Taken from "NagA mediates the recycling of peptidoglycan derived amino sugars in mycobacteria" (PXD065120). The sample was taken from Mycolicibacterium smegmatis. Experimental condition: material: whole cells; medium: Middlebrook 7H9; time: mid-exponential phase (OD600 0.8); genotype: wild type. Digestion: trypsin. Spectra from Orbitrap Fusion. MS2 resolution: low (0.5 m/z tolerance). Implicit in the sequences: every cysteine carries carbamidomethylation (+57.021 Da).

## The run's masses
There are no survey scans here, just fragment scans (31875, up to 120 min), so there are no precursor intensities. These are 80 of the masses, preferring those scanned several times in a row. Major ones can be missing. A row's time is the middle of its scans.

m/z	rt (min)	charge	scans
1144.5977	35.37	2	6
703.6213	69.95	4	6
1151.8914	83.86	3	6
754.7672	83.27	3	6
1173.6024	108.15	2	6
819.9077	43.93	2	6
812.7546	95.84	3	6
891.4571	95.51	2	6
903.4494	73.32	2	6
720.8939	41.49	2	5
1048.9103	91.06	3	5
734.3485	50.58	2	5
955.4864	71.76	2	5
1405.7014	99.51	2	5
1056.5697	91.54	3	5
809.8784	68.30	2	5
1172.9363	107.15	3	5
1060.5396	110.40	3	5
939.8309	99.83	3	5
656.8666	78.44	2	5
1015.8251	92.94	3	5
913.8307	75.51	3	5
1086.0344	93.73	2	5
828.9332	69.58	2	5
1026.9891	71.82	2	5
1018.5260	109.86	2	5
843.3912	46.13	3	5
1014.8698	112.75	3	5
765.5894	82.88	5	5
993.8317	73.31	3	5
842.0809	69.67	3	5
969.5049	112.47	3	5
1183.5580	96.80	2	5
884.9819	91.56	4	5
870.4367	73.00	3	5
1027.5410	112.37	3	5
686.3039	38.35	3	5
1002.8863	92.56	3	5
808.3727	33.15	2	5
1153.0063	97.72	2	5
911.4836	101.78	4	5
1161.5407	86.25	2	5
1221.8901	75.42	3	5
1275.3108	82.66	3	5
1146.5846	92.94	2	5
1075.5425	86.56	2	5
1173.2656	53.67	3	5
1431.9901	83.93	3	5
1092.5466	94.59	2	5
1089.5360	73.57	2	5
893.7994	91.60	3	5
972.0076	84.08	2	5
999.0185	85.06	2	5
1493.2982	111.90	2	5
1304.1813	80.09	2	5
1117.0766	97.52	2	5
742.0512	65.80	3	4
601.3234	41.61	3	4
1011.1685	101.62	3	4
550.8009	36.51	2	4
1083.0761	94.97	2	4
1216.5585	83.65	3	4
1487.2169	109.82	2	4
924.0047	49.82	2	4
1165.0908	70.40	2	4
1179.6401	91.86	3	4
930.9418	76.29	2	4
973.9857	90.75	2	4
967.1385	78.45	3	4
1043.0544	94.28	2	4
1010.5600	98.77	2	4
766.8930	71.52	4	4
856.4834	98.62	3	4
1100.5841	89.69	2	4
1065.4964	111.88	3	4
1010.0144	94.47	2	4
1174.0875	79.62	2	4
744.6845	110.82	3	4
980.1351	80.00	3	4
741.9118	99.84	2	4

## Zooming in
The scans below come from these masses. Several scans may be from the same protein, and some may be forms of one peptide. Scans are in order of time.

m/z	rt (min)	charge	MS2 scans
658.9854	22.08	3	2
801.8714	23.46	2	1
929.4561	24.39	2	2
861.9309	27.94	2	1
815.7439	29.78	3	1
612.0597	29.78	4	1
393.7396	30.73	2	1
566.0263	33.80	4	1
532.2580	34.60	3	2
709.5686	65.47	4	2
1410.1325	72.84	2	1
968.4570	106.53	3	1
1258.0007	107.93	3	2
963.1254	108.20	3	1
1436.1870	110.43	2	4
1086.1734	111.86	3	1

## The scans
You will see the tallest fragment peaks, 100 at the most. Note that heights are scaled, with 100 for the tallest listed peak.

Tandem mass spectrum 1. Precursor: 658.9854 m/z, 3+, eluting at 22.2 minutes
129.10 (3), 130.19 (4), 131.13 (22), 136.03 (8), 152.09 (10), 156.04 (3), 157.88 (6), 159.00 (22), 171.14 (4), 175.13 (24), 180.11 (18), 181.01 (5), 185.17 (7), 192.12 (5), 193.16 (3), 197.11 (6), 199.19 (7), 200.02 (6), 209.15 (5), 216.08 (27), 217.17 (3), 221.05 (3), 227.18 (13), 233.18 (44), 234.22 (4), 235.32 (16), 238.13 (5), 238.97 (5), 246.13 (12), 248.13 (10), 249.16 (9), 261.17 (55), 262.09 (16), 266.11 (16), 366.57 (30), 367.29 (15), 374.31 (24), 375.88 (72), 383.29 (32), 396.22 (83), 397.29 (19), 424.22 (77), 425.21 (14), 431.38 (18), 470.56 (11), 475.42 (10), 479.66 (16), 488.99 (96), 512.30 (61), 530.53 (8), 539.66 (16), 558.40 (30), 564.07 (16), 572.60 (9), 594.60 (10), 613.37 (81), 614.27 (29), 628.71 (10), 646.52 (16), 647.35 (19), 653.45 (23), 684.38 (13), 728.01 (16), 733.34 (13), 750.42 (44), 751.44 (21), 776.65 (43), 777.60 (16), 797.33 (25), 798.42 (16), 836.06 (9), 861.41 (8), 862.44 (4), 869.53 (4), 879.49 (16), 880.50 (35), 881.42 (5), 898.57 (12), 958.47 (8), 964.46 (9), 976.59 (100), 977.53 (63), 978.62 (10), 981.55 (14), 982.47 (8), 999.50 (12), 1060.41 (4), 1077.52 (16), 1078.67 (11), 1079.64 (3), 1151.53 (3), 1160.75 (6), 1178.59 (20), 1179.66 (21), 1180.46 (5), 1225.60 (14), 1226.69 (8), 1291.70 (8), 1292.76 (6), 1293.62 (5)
Peak identities: 175.13: y(1) +R, 246.13: y(2) +A, 383.29: y(3) +H, 192.12: y(3)^2+, 512.30: y(4) +E, 613.37: y(5) +T, 750.42: y(6) +H, 375.88: y(6)^2+, 879.49: y(7) +E, 976.59: y(8) +P, 1077.52: y(9) +T, 1178.59: y(10) +T, 1291.70: y(11) +L, 646.52: y(11)^2+, 728.01: y(12)^2+ +Y, 776.65: y(13)^2+ +P, 880.50: y(15)^2+ +AH, 159.00: b(2) +SA, 216.08: b(3) +G, 424.22: b(5) +AH, 261.17: b(6)^2+ +P, 684.38: b(7) +Y, 898.57: b(9) +LT, 999.50: b(10) +T, 1225.60: b(12) +PE, 733.34: y(6)-17, 861.41: y(7)-18, 958.47: y(8)-18, 836.06: y(14)-18^2+, 981.55: b(10)-18, 131.13: a(2), 396.22: a(5), 488.99: y(8)^2+ or b(14)^3+, 797.33: b(8) or b(15)^2+, 136.03: imm Y, 425.21: b(5) M+1, 614.27: y(5) M+1, 751.44: y(6) M+1, 977.53: y(8) M+1, 982.47: b(10)-18 M+1, 1078.67: y(9) M+1, 1226.69: b(12) M+1, 1292.76: y(11) M+1
Ranking:
* SAGAHPYLTTPEHTEHAR 0.99
From: Luciferase-like domain-containing protein (MSMEG_1513, A0QSK7)

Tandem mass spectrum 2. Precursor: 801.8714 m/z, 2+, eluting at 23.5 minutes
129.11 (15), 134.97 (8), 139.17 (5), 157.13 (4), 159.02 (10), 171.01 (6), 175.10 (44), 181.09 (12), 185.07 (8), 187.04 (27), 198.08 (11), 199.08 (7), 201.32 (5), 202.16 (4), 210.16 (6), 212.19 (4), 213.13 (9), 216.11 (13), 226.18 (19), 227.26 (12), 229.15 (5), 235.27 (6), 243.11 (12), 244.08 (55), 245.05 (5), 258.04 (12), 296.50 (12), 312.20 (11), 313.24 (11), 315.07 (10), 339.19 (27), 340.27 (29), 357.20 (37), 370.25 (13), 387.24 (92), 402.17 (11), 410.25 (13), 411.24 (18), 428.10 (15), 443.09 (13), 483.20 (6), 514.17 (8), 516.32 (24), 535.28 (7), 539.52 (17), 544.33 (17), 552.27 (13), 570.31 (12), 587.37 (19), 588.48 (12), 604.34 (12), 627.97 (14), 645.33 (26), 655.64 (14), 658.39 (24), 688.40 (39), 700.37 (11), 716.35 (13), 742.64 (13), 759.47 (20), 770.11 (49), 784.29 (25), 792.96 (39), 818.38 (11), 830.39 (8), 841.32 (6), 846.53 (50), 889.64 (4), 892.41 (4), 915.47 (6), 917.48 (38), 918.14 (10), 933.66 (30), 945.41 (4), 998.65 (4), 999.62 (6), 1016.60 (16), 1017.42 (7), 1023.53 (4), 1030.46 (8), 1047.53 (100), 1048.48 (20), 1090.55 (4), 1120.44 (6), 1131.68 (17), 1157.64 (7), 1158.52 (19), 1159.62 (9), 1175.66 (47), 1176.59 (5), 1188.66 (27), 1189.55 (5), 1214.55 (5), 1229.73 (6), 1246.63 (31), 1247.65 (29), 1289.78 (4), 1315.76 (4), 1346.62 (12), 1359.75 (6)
Peak identities: 175.10: y(1) +R, 387.24: y(3) +PD, 516.32: y(4) +E, 587.37: y(5) +A, 658.39: y(6) +A, 759.47: y(7) +T, 846.53: y(8) +S, 933.66: y(9) +S, 1047.53: y(10) +N, 1175.66: y(11) +Q, 1246.63: y(12) +A, 1359.75: y(13) +L, 244.08: b(2) +QD, 357.20: b(3) +L, 945.41: b(9), 1016.60: b(10) +A, 157.13: y(1)-18, 370.25: y(3)-17, 570.31: y(5)-17, 915.47: y(9)-18, 1030.46: y(10)-17, 1157.64: y(11)-18, 1158.52: y(11)-17, 226.18: b(2)-18, 339.19: b(3)-18, 340.27: b(3)-17, 410.25: b(4)-18, 411.24: b(4)-17, 998.65: b(10)-18, 999.62: b(10)-17, 216.11: a(2), 1188.66: a(12), 792.96: parent-18^2+, 1017.42: b(10) M+1, 1048.48: y(10) M+1, 1159.62: y(11)-17 M+1, 1176.59: y(11) M+1, 1247.65: y(12) M+1
Ranking:
* QDLAQNSSTAAEPDR 0.99
From: Pyruvate dehydrogenase E1 component (aceE, A0R0B0)

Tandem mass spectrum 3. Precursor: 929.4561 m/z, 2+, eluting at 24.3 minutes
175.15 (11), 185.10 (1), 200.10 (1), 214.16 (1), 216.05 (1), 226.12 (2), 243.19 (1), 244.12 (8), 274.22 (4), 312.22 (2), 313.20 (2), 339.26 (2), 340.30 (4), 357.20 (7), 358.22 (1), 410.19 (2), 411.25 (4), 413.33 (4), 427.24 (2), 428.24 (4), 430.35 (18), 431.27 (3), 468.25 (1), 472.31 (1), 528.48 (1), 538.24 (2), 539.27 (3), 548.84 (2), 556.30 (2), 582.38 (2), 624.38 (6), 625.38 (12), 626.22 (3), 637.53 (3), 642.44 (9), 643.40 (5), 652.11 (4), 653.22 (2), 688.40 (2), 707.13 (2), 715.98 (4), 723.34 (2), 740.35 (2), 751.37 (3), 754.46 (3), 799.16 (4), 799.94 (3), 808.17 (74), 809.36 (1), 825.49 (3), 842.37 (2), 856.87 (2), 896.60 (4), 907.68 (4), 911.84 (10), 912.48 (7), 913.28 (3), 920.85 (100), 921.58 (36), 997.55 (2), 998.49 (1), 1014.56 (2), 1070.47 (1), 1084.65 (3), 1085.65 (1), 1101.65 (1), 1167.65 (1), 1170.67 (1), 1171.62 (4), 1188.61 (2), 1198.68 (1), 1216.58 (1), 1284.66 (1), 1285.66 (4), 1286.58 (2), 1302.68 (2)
Relative to scan 2, the neutral mass is about 255.17 Da heavier. Recurring here: that scan's b(2), b(3) and y(1). Moved by the same mass: that scan's y(3) to 642.44 (y(5) here).
Peak identities: 175.15: y(1) +R, 274.22: y(2) +V, 430.35: y(3) +R, 642.44: y(5) +PD, 715.98: y(13)^2+, 751.37: y(14)^2+ +A, 808.17: y(15)^2+ +L, 244.12: b(2) +QD, 357.20: b(3) +L, 428.24: b(4) +A, 556.30: b(5) +Q, 1216.58: b(12), 413.33: y(3)-17, 624.38: y(5)-18, 625.38: y(5)-17, 754.46: y(6)-17, 825.49: y(7)-17, 1084.65: y(10)-17, 1171.62: y(11)-17, 226.12: b(2)-18, 339.26: b(3)-18, 340.30: b(3)-17, 411.25: b(4)-17, 539.27: b(5)-17, 740.35: b(7)-17, 920.85: parent-18^2+, 358.22: b(3) M+1, 431.27: y(3) M+1, 626.22: y(5)-17 M+1, 643.40: y(5) M+1, 1085.65: y(10)-17 M+1
Ranking:
* QDLAQNSSTAAEPDRVR 0.99
From: Pyruvate dehydrogenase E1 component (aceE, A0R0B0)

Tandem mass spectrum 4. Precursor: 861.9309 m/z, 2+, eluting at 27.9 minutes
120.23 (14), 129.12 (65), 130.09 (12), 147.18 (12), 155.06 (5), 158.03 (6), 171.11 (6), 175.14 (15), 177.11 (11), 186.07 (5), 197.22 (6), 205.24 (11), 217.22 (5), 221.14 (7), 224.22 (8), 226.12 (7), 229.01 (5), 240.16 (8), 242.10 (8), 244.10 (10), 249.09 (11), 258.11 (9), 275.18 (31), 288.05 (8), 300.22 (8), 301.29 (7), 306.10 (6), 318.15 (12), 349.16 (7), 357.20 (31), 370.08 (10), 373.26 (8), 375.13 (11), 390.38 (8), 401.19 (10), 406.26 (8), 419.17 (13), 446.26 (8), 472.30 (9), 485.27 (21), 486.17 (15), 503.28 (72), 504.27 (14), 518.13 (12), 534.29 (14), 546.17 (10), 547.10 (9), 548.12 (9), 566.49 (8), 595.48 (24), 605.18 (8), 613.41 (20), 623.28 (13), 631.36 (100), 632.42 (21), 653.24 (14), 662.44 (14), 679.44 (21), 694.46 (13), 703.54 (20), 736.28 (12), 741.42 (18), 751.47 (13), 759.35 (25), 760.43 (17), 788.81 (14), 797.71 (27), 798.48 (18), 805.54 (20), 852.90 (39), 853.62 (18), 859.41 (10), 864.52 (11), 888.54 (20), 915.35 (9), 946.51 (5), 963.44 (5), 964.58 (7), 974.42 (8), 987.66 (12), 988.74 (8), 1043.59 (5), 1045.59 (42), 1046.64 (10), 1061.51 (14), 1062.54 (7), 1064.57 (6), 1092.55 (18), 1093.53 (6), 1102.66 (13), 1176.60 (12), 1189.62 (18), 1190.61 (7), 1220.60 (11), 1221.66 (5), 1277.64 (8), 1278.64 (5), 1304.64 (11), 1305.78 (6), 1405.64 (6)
Peak identities: 147.18: y(1) +K, 349.16: y(3) +SD, 406.26: y(4) +G, 503.28: y(5) +P, 631.36: y(6) +K, 859.41: y(8) +VE, 974.42: y(9) +D, 1061.51: y(10) +S, 1176.60: y(11) +D, 1277.64: y(12) +T, 741.42: y(14)^2+ +GF, 242.10: b(2) +KL, 446.26: b(4) +GF, 662.44: b(6) +TD, 864.52: b(8) +SD, 963.44: b(9) +V, 1092.55: b(10) +E, 1220.60: b(11) +K, 129.12: y(1)-18, 244.10: y(2)-18, 485.27: y(5)-18, 613.41: y(6)-18, 1043.59: y(10)-18, 224.22: b(2)-18, 946.51: b(9)-17, 1064.57: a(10), 852.90: parent-18^2+, 120.23: imm F, 504.27: y(5) M+1, 632.42: y(6) M+1, 1062.54: y(10) M+1, 1093.53: b(10) M+1, 1221.66: b(11) M+1, 1278.64: y(12) M+1
Ranking:
* KLGFTDSDVEKPGSDK 0.99
From: Luciferase-like domain-containing protein (MSMEG_1513, A0QSK7)

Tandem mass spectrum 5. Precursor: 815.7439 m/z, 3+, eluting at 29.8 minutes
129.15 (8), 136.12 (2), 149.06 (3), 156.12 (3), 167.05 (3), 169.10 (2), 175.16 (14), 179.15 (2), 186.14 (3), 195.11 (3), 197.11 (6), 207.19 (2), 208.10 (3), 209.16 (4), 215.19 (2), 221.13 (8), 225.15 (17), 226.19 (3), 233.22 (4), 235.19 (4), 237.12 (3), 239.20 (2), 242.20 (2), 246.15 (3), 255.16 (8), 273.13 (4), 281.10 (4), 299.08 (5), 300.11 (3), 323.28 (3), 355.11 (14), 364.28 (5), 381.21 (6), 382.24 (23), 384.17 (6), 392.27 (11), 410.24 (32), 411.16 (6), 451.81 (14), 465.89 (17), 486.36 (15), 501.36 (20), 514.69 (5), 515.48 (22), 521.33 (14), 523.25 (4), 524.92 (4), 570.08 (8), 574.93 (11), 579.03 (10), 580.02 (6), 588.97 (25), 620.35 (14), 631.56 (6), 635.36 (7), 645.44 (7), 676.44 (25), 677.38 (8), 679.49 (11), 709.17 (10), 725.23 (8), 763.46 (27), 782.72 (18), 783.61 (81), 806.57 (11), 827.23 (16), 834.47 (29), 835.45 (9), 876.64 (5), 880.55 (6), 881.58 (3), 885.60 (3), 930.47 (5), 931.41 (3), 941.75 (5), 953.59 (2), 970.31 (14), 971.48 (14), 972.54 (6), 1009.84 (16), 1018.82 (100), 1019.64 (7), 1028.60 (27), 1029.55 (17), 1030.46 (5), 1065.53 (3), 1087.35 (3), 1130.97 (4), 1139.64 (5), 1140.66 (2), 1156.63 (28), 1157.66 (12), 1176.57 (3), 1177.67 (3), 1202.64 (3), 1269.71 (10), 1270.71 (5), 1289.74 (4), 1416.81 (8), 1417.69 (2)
Peak identities: 175.16: y(1) +R, 246.15: y(2) +A, 676.44: y(6), 763.46: y(7) +S, 834.47: y(8) +A, 971.48: y(9) +H, 1028.60: y(10) +G, 1156.63: y(11) +Q, 579.03: y(11)^2+, 1269.71: y(12) +I, 635.36: y(12)^2+, 1416.81: y(13) +F, 827.23: y(15)^2+ +HV, 941.75: y(18)^2+ +GGD, 970.31: y(19)^2+ +G, 1018.82: y(20)^2+ +P, 679.49: y(20)^3+, 186.14: b(2) +GK, 273.13: b(3) +S, 410.24: b(4) +H, 930.47: b(10), 465.89: b(10)^2+, 515.48: b(11)^2+ +V, 1176.57: b(12) +F, 588.97: b(12)^2+, 1289.74: b(13) +I, 645.44: b(13)^2+, 806.57: b(16)^2+ +QGH, 885.60: b(18)^2+ +AS, 1139.64: y(11)-17, 169.10: b(2)-17, 255.16: b(3)-18, 382.24: a(4) or y(7)^2+, 392.27: b(4)-18 or y(3)-17, 709.17: y(13)^2+ or b(14)^2+, 136.12: imm Y, 411.16: b(4) M+1, 677.38: y(6) M+1, 835.45: y(8) M+1, 931.41: b(10) M+1, 972.54: y(9) M+1, 1140.66: y(11)-17 M+1, 1157.66: y(11) M+1, 1270.71: y(12) M+1
Ranking:
* GKSHPGGGDHVFIQGHASPGIYAR 0.99
From: Pyruvate dehydrogenase E1 component (aceE, A0R0B0)

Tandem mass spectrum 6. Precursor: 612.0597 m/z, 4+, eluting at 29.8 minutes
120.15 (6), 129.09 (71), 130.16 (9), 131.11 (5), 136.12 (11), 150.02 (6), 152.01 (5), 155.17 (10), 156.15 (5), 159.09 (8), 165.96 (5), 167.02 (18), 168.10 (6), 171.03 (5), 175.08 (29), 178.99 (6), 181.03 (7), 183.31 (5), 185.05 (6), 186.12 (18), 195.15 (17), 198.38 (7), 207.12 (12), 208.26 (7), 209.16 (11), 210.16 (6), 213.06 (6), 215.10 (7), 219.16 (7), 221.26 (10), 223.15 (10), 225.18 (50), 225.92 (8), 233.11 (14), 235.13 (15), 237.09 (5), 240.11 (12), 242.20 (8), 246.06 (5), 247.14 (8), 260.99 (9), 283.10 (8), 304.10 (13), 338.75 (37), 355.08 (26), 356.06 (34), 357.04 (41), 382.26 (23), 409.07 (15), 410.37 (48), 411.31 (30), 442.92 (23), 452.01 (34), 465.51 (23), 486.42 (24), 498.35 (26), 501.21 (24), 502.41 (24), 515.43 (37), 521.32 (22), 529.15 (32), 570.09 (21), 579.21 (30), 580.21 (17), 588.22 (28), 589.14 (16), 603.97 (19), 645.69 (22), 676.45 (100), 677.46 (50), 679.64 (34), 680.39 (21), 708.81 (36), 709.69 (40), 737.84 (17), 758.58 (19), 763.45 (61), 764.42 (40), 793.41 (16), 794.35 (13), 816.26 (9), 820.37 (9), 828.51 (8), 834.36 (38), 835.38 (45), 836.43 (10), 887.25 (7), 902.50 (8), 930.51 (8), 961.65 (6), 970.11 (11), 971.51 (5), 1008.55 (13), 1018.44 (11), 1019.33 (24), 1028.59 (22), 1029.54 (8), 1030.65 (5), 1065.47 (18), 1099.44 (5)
Same neutral mass as scan 5, at another charge and at about the same time. The peaks in common include scan 5's y(2), y(6), y(7), y(8), y(9), y(10), y(19)^2+ and y(20)^2+.
Peak identities: 175.08: y(1) +R, 246.06: y(2) +A, 409.07: y(3) +Y, 579.21: y(5) +GI, 676.45: y(6) +P, 338.75: y(6)^2+, 763.45: y(7) +S, 834.36: y(8) +A, 971.51: y(9) +H, 1028.59: y(10) +G, 708.81: y(13)^2+ +FIQ, 758.58: y(14)^2+ +V, 970.11: y(19)^2+, 1018.44: y(20)^2+ +P, 186.12: b(2) +GK, 410.37: b(4) +SH, 793.41: b(9), 930.51: b(10) +H, 515.43: b(11)^2+ +V, 645.69: b(13)^2+ +FI, 709.69: b(14)^2+ +Q, 737.84: b(15)^2+ +G, 1019.33: b(21)^2+, 382.26: y(7)^2+ or a(4), 486.42: y(9)^2+ or b(15)-18^3+, 679.64: y(20)^3+ or b(21)^3+, 120.15: imm F, 136.12: imm Y, 677.46: y(6) M+1
Ranking:
* GKSHPGGGDHVFIQGHASPGIYAR 0.99
From: Pyruvate dehydrogenase E1 component (aceE, A0R0B0)

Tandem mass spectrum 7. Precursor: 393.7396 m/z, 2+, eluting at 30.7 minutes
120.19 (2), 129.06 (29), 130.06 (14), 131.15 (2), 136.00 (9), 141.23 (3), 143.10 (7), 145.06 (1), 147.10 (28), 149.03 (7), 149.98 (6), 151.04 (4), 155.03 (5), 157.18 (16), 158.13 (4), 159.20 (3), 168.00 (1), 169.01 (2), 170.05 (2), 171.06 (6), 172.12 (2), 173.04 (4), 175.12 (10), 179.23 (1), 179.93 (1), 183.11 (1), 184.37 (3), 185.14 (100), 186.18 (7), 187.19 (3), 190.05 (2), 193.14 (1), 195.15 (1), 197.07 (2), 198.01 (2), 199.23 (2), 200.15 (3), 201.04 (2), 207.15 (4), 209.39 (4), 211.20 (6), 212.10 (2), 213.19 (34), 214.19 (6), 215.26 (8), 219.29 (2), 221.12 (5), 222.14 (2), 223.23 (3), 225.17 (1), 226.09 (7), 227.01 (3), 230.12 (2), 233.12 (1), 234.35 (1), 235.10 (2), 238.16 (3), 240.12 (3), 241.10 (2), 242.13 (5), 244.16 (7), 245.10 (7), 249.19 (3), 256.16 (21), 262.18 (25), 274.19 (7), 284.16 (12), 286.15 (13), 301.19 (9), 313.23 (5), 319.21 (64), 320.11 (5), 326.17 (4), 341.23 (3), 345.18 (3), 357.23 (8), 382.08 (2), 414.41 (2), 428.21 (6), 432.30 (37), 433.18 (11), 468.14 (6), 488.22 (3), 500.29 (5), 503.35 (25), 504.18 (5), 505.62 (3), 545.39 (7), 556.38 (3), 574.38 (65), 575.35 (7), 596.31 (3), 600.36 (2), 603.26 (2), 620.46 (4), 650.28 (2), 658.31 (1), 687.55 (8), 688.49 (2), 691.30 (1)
Peak identities: 147.10: y(1) +K, 262.18: y(2) +D, 319.21: y(3) +G, 432.30: y(4) +L, 503.35: y(5) +A, 574.38: y(6) +A, 687.55: y(7) +L, 213.19: b(2) +VL, 284.16: b(3) +A, 129.06: y(1)-18, 244.16: y(2)-18, 301.19: y(3)-18, 556.38: y(6)-18, 185.14: a(2), 256.16: a(3), 433.18: y(4) M+1, 504.18: y(5) M+1, 575.35: y(6) M+1, 688.49: y(7) M+1
Ranking:
* VLAALGDK 0.99
From: Luciferase-like domain-containing protein (MSMEG_1513, A0QSK7)

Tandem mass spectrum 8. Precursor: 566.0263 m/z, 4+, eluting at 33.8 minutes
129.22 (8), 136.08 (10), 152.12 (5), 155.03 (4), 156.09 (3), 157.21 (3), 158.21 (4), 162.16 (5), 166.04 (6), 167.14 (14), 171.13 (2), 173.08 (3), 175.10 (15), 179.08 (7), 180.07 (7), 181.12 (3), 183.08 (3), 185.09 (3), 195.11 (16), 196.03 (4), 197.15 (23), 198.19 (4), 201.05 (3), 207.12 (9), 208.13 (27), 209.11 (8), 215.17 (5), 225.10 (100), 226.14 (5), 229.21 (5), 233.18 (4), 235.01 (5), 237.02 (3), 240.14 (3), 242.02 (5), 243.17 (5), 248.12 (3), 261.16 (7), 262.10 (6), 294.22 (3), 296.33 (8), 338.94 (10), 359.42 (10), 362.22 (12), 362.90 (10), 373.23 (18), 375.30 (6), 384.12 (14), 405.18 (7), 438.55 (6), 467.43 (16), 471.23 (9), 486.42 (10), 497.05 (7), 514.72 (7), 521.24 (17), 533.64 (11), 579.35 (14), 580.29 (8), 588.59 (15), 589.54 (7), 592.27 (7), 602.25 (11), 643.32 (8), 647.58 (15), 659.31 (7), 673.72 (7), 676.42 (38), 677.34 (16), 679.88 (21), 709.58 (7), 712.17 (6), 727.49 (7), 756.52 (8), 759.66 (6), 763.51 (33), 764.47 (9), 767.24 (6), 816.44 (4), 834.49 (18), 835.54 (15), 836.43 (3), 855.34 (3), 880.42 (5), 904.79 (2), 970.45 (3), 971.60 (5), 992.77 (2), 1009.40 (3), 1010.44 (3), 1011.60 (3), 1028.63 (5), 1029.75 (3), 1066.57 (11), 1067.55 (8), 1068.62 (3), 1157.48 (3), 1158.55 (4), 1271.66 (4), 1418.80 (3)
Relative to scan 6, the neutral mass is about 184.13 Da lighter. Shared peaks include scan 6's y(5), y(6), y(6)^2+, y(7), y(8), y(9), y(10) and y(19)^2+.
Peak identities: 175.10: y(1) +R, 579.35: y(5), 676.42: y(6) +P, 338.94: y(6)^2+, 763.51: y(7) +S, 834.49: y(8) +A, 971.60: y(9) +H, 486.42: y(9)^2+, 1028.63: y(10) +G, 709.58: y(13)^2+ +FIQ(+0.98), 970.45: y(19)^2+, 647.58: y(19)^3+, 679.88: y(20)^3+ +P, 225.10: b(2) +SH, 373.23: b(8)^2+, 207.12: b(2)-18, 208.13: b(2)-17, 197.15: a(2), 294.22: a(3), 136.08: imm Y, 677.34: y(6) M+1, 764.47: y(7) M+1, 1029.75: y(10) M+1
Ranking:
* SHPGGGDHVFIQ(+0.98)GHASPGIYAR 0.90
From: Pyruvate dehydrogenase E1 component (aceE, A0R0B0)

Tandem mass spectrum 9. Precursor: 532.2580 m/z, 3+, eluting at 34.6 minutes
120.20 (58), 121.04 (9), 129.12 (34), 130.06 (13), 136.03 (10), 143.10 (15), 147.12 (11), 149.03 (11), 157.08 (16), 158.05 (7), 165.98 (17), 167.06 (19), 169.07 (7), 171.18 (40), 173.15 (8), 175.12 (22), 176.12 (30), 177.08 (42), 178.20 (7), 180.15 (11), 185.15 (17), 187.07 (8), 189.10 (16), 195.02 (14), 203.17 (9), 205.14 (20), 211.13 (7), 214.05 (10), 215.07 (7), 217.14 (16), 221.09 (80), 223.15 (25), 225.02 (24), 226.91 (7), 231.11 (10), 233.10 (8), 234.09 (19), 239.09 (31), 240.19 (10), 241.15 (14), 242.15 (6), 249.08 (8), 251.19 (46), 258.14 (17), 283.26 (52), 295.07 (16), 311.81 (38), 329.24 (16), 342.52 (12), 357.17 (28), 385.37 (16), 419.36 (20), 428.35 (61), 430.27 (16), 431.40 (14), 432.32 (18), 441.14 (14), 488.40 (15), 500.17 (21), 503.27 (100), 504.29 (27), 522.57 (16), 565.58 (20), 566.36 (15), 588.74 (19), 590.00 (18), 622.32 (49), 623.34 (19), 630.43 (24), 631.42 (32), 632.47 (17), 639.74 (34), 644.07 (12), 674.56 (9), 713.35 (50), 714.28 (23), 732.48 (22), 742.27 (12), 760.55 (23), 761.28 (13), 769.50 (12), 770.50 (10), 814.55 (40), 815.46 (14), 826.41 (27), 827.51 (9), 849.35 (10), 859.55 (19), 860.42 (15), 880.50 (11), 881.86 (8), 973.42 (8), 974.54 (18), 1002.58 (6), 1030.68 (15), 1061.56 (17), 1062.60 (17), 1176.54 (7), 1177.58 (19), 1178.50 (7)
Relative to scan 4, this peptide measures about 128.10 Da lighter. Shared peaks include that scan's y(1), y(5), y(6), y(8), y(9), y(10) and y(11).
Peak identities: 147.12: y(1) +K, 503.27: y(5), 631.42: y(6) +K, 760.55: y(7) +E, 859.55: y(8) +V, 430.27: y(8)^2+, 974.54: y(9) +D, 1061.56: y(10) +S, 1176.54: y(11) +D, 588.74: y(11)^2+, 639.74: y(12)^2+ +T, 171.18: b(2) +LG, 419.36: b(4) +FT, 129.12: y(1)-18, 143.10: a(2), 120.20: imm F, 504.29: y(5) M+1, 632.47: y(6) M+1
Ranking:
* LGFTDSDVEKPGSDK 0.99
From: Luciferase-like domain-containing protein (MSMEG_1513, A0QSK7)

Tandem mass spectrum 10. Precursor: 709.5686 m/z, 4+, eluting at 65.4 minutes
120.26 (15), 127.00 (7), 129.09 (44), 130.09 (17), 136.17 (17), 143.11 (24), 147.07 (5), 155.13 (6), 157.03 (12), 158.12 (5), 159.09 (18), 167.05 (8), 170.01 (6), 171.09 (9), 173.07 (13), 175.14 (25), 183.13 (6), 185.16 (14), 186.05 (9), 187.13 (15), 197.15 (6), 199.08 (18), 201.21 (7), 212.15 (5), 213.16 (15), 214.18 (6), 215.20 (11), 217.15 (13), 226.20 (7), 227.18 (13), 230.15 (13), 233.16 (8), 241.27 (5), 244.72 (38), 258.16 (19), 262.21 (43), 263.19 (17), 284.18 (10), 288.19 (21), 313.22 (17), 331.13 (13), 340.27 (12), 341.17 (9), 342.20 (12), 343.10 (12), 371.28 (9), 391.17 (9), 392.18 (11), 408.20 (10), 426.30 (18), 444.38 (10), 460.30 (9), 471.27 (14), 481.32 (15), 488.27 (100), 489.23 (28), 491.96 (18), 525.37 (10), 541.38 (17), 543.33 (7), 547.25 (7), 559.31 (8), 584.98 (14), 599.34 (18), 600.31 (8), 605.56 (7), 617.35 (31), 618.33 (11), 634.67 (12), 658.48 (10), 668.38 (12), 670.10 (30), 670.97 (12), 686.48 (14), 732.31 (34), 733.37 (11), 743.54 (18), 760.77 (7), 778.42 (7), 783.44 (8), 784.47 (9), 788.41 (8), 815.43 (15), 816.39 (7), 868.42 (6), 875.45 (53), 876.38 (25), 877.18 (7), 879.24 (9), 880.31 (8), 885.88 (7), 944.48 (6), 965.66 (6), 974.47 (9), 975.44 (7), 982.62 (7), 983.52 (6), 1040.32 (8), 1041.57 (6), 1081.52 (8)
Peak identities: 175.14: y(1) +R, 262.21: y(2) +S, 391.17: y(3) +E, 488.27: y(4) +P, 244.72: y(4)^2+, 617.35: y(5) +E, 732.31: y(6) +D, 879.24: y(7) +M(+15.99), 171.09: b(2) +GI, 258.16: b(5)^2+ +KDT, 982.62: b(9), 491.96: b(9)^2+, 1081.52: b(10) +V, 541.38: b(10)^2+, 670.10: b(12)^2+ +WA, 743.54: b(13)^2+ +F, 885.88: b(16)^2+ +LGD, 471.27: y(4)-17, 599.34: y(5)-18, 143.11: a(2), 159.09: imm W, 489.23: y(4) M+1, 618.33: y(5) M+1, 733.37: y(6) M+1
Ranking:
* GIKDTSDQHVWAFLGDGEM(+15.99)DEPESR 0.99
From: Pyruvate dehydrogenase E1 component (aceE, A0R0B0)

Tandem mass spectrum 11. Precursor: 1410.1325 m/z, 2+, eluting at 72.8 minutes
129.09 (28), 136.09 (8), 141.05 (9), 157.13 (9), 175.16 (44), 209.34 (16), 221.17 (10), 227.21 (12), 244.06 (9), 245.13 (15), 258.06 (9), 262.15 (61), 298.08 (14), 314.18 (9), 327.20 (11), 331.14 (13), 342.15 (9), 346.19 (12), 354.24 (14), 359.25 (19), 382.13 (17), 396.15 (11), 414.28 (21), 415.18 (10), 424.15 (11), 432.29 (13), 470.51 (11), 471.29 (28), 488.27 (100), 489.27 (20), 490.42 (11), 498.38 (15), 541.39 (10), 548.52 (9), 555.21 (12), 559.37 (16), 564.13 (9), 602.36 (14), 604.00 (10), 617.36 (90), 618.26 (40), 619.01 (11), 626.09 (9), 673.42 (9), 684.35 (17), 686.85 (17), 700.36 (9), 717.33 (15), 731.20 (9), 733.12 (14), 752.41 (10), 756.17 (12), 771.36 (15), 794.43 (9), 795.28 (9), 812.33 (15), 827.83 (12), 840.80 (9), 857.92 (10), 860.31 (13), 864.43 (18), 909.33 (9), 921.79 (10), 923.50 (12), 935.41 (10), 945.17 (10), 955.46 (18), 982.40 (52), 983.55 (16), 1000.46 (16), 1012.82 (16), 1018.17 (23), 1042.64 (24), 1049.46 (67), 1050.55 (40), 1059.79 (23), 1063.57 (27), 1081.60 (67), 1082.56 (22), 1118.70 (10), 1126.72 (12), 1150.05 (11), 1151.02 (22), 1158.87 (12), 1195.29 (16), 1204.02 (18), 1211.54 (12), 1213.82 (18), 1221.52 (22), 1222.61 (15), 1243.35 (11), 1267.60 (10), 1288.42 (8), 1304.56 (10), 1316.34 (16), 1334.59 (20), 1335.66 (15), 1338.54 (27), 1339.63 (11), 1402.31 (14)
Compared with scan 10, this peptide measures about 15.99 Da lighter. Shared peaks include scan 10's b(9), b(10), y(1), y(2), y(4) and y(5).
Peak identities: 175.16: y(1) +R, 262.15: y(2) +S, 488.27: y(4) +PE, 617.36: y(5) +E, 1049.46: y(9), 1221.52: y(11) +GD, 1334.59: y(12) +L, 414.28: b(4), 602.36: b(6) +TS, 717.33: b(7) +D, 982.40: b(9) +QH, 1081.60: b(10) +V, 1267.60: b(11) +W, 157.13: y(1)-18, 245.13: y(2)-17, 471.29: y(4)-17, 498.38: b(5)-17, 700.36: b(7)-17, 1063.57: b(10)-18, 489.27: y(4) M+1, 618.26: y(5) M+1, 983.55: b(9) M+1, 1050.55: y(9) M+1, 1082.56: b(10) M+1, 1222.61: y(11) M+1, 1335.66: y(12) M+1
Ranking:
* GIKDTSDQHVWAFLGDGEMDEPESR 0.99
From: Pyruvate dehydrogenase E1 component (aceE, A0R0B0)

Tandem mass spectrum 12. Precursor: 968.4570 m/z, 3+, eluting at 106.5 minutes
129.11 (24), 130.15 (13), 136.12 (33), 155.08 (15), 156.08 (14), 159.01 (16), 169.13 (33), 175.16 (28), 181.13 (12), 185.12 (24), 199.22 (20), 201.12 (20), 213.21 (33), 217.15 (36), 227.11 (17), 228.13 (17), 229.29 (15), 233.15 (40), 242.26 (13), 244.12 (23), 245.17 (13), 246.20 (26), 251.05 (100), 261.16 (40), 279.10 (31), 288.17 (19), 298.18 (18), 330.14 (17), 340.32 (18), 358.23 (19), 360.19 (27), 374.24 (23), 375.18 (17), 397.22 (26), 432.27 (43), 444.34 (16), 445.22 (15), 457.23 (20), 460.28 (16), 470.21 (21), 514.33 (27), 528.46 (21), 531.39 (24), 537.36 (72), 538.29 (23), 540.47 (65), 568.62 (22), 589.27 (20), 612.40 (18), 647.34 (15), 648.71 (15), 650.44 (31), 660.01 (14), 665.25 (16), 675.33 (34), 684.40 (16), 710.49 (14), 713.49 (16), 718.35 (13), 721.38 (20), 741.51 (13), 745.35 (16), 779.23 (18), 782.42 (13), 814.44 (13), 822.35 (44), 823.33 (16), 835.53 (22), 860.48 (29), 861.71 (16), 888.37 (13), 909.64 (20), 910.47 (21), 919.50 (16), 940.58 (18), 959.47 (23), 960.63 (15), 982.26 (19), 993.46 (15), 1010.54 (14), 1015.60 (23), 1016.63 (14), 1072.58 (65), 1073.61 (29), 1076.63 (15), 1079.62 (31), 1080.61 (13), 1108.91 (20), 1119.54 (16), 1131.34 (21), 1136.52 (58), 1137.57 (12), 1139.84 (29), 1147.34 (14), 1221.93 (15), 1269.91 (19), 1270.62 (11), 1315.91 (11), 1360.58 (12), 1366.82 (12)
Peak identities: 175.16: y(1) +R, 246.20: y(2) +A, 374.24: y(3) +Q, 537.36: y(4) +Y, 650.44: y(5) +I, 721.38: y(6) +A, 835.53: y(7) +N, 1079.62: y(9) +PM(+15.99), 540.47: y(9)^2+, 1136.52: y(10) +G, 457.23: b(4), 1119.54: y(10)-17, 217.15: a(2), 919.50: b(7) or y(17)^2+, 136.12: imm Y, 159.01: imm W, 538.29: y(4) M+1, 1080.61: y(9) M+1, 1137.57: y(10) M+1
Ranking:
* LMPDFWEFPTVSM(+15.99)GLGPM(+15.99)NAIYQAR 0.95
From: Pyruvate dehydrogenase E1 component (aceE, A0R0B0)

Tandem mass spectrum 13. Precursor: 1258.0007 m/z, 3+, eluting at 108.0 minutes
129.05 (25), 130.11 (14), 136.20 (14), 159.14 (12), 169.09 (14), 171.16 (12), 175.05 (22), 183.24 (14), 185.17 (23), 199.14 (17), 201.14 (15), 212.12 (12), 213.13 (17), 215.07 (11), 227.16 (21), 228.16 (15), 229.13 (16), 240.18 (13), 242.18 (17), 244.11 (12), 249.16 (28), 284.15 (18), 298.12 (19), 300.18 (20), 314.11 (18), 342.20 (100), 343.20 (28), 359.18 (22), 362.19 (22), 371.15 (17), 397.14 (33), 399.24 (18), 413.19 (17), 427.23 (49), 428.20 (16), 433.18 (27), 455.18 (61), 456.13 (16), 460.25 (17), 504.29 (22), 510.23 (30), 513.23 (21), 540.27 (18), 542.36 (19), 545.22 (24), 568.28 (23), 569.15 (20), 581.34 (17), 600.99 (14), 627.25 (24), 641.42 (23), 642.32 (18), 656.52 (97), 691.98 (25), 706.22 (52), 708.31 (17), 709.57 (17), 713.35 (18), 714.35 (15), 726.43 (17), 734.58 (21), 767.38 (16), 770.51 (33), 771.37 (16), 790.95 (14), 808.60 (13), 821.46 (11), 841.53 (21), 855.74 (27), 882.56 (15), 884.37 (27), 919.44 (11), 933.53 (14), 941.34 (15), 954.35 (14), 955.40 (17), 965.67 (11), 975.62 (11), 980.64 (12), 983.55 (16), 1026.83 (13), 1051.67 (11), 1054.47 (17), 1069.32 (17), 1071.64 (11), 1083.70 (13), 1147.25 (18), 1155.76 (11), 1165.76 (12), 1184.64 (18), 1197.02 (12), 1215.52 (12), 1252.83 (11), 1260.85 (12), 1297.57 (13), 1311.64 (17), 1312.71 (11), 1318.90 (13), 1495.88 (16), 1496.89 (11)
Peak identities: 713.35: y(6), 770.51: y(7) +G, 841.53: y(8) +A, 1083.70: y(10) +EL, 542.36: y(10)^2+, 1184.64: y(11) +T, 1495.88: y(14) +PTL, 249.16: b(2) +(-17.03)-QH, 362.19: b(3) +I, 433.18: b(4) +A, 504.29: b(5) +A, 884.37: b(9), 1311.64: b(13), 656.52: b(13)^2+, 706.22: b(14)^2+ +V, 790.95: b(16)^2+ +LG, 244.11: y(2)-17, 983.55: b(10) or y(18)^2+, 771.37: y(7) M+1, 1312.71: b(13) M+1, 1496.89: y(14) M+1
Ranking:
* (-17.03)-QHIAAGADHVSIQVLGEPEDLIPTLTELAGPLELKN 0.99
From: Luciferase-like domain-containing protein (MSMEG_1513, A0QSK7)

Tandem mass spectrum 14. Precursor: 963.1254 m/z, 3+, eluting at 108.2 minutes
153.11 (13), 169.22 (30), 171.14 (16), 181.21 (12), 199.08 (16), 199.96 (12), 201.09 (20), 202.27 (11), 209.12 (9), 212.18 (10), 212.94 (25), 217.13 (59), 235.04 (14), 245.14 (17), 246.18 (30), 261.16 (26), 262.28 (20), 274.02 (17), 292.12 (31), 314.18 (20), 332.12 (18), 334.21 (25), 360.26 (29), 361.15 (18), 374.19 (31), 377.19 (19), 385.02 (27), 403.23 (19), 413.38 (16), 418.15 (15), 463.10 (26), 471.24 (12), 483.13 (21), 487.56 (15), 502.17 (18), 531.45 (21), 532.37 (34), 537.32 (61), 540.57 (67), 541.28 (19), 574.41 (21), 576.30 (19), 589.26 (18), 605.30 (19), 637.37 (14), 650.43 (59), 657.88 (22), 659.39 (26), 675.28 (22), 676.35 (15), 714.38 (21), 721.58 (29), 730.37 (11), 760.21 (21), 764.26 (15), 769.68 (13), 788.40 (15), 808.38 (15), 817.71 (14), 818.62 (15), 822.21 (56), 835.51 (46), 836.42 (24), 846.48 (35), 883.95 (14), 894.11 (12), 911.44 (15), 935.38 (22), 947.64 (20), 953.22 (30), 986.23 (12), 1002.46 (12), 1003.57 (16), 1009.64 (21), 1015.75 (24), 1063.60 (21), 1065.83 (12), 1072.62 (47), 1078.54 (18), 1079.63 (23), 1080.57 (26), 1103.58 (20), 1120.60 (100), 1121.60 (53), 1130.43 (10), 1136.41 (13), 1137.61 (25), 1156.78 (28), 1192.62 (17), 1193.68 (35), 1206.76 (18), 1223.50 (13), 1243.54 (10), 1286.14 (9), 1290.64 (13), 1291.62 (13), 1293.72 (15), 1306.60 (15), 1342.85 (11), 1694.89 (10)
Against scan 12, this peptide measures about 15.99 Da lighter. The peaks in common include scan 12's y(2), y(3), y(4), y(5) and y(7). Shifted by that mass, divided by the ion's charge: that scan's y(9) to 1063.60, y(9)^2+ to 532.37, y(10) to 1120.60.
Peak identities: 246.18: y(2) +AR, 374.19: y(3) +Q, 537.32: y(4) +Y, 650.43: y(5) +I, 835.51: y(7) +NA, 1063.60: y(9) +PM, 532.37: y(9)^2+, 1120.60: y(10) +G, 1290.64: y(12) +GL, 261.16: b(2) +LM(+15.99), 935.38: b(7), 1103.58: y(10)-17, 788.40: b(6)-18, 836.42: y(7) M+1, 1121.60: y(10) M+1, 1291.62: y(12) M+1
Ranking:
* LM(+15.99)PDFWEFPTVSMGLGPMNAIYQAR 0.55
* LMPDFWEFPTVSM(+15.99)GLGPMNAIYQAR 0.30
Too few site-determining ions to place the modification firmly.
From: Pyruvate dehydrogenase E1 component (aceE, A0R0B0)

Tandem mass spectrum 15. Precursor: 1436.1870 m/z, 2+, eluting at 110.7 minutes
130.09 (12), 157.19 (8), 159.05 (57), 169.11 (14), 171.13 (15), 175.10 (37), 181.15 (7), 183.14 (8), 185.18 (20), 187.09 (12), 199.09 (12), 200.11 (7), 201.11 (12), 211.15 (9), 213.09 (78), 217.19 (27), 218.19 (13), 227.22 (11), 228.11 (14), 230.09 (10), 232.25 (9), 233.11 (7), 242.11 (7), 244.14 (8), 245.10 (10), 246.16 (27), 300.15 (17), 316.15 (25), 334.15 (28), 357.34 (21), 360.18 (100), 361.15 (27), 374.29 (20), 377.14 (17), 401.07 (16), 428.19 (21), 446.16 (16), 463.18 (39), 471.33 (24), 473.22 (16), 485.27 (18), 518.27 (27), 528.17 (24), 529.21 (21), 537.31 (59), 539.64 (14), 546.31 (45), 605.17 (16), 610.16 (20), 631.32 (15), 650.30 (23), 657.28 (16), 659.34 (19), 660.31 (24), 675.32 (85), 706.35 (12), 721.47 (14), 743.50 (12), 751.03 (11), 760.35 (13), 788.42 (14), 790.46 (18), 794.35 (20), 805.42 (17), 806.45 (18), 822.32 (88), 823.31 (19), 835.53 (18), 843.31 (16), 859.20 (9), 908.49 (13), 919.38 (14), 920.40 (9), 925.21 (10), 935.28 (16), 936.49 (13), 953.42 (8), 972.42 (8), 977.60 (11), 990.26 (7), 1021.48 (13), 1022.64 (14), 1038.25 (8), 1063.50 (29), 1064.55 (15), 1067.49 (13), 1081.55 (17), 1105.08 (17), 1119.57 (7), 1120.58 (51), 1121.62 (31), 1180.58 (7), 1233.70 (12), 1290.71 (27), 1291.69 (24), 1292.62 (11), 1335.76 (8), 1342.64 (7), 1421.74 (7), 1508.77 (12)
Compared with scan 12, this peptide measures about 31.99 Da lighter. Recurring here: scan 12's y(1), y(2), y(3), y(4), y(5), y(6) and y(7).
Peak identities: 175.10: y(1) +R, 246.16: y(2) +A, 374.29: y(3) +Q, 537.31: y(4) +Y, 650.30: y(5) +I, 721.47: y(6) +A, 835.53: y(7) +N, 1063.50: y(9) +PM, 1120.58: y(10) +G, 1233.70: y(11) +L, 1290.71: y(12) +G, 1421.74: y(13) +M, 1508.77: y(14) +S, 245.10: b(2) +LM, 790.46: b(6), 919.38: b(7) +E, 157.19: y(1)-18, 228.11: y(2)-18, 227.22: b(2)-18, 217.19: a(2), 1335.76: a(11), 159.05: imm W, 920.40: b(7) M+1, 1064.55: y(9) M+1, 1121.62: y(10) M+1, 1291.69: y(12) M+1
Ranking:
* LMPDFWEFPTVSMGLGPMNAIYQAR 0.98
From: Pyruvate dehydrogenase E1 component (aceE, A0R0B0)

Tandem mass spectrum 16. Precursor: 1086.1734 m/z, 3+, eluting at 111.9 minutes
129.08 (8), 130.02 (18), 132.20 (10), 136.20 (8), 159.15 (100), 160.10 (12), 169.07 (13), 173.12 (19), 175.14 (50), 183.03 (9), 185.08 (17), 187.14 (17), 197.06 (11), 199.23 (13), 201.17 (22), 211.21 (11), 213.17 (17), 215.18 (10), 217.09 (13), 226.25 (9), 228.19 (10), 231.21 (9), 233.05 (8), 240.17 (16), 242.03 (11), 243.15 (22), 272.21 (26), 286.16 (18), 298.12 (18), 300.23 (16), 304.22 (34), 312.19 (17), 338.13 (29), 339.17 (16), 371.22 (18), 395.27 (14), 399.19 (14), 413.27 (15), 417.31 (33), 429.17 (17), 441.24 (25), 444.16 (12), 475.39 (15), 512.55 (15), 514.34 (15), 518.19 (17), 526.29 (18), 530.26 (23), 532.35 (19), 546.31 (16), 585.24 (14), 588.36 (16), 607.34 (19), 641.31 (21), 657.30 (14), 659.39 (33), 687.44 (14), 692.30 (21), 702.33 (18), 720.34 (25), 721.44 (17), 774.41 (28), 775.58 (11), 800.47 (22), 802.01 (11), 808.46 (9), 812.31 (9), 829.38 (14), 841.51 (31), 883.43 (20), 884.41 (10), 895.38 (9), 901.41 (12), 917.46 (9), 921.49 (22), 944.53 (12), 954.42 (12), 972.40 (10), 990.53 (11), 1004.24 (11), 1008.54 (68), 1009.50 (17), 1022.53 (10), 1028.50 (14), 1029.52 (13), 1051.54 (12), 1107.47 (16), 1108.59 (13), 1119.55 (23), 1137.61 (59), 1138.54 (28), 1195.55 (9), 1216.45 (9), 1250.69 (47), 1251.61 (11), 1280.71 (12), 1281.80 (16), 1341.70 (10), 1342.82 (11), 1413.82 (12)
Peak identities: 175.14: y(1) +R, 304.22: y(2) +E, 417.31: y(3) +L, 530.26: y(4) +L, 659.39: y(5) +E, 774.41: y(6) +D, 921.49: y(7) +F, 1008.54: y(8) +S, 1137.61: y(9) +E, 1250.69: y(10) +L, 187.14: b(2) +EG, 286.16: b(3) +V, 444.16: b(5) +AS, 607.34: b(6) +Y, 720.34: b(7) +L, 1004.24: b(18)^2+, 990.53: y(8)-18, 1119.55: y(9)-18, 169.07: b(2)-18, 702.33: b(7)-18, 802.01: b(15)-18^2+, 136.20: imm Y, 159.15: imm W, 775.58: y(6) M+1, 1009.50: y(8) M+1, 1138.54: y(9) M+1, 1251.61: y(10) M+1
Ranking:
* EGVASYLPDIDTEETAEWLESFDELLER 0.99
From: Pyruvate dehydrogenase E1 component (aceE, A0R0B0)

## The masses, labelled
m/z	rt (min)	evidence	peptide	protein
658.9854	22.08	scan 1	SAGAHPYLTTPEHTEHAR	Luciferase-like domain-containing protein (A0QSK7)
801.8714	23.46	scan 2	QDLAQNSSTAAEPDR	aceE
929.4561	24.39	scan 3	QDLAQNSSTAAEPDRVR	aceE
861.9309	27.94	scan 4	KLGFTDSDVEKPGSDK	Luciferase-like domain-containing protein (A0QSK7)
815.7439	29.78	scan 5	GKSHPGGGDHVFIQGHASPGIYAR	aceE
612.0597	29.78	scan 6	GKSHPGGGDHVFIQGHASPGIYAR	aceE
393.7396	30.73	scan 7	VLAALGDK	Luciferase-like domain-containing protein (A0QSK7)
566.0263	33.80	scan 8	SHPGGGDHVFIQ(+0.98)GHASPGIYAR	aceE
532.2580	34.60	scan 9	LGFTDSDVEKPGSDK	Luciferase-like domain-containing protein (A0QSK7)
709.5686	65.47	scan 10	GIKDTSDQHVWAFLGDGEM(+15.99)DEPESR	aceE
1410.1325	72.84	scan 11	GIKDTSDQHVWAFLGDGEMDEPESR	aceE
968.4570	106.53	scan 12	LMPDFWEFPTVSM(+15.99)GLGPM(+15.99)NAIYQAR	aceE
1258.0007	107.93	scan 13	(-17.03)-QHIAAGADHVSIQVLGEPEDLIPTLTELAGPLELKN	Luciferase-like domain-containing protein (A0QSK7)
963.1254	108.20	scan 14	LM(+15.99)PDFWEFPTVSMGLGPMNAIYQAR (site uncertain)	aceE
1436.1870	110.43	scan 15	LMPDFWEFPTVSMGLGPMNAIYQAR	aceE
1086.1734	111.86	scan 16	EGVASYLPDIDTEETAEWLESFDELLER	aceE

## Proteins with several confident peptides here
- Scans 1, 4, 7, 9 and 13: 5 peptides of Luciferase-like domain-containing protein (MSMEG_1513, A0QSK7). These scans cover residues 133-140, 149-166, 213-228 and 248-283 of its 283 residues.
- Scans 2, 3, 5, 6, 8, 10, 11, 12, 14, 15 and 16: 7 peptides of Pyruvate dehydrogenase E1 component (aceE, A0R0B0). These scans cover residues 8-24, 28-55, 155-178, 212-236 and 245-269 of its 929 residues.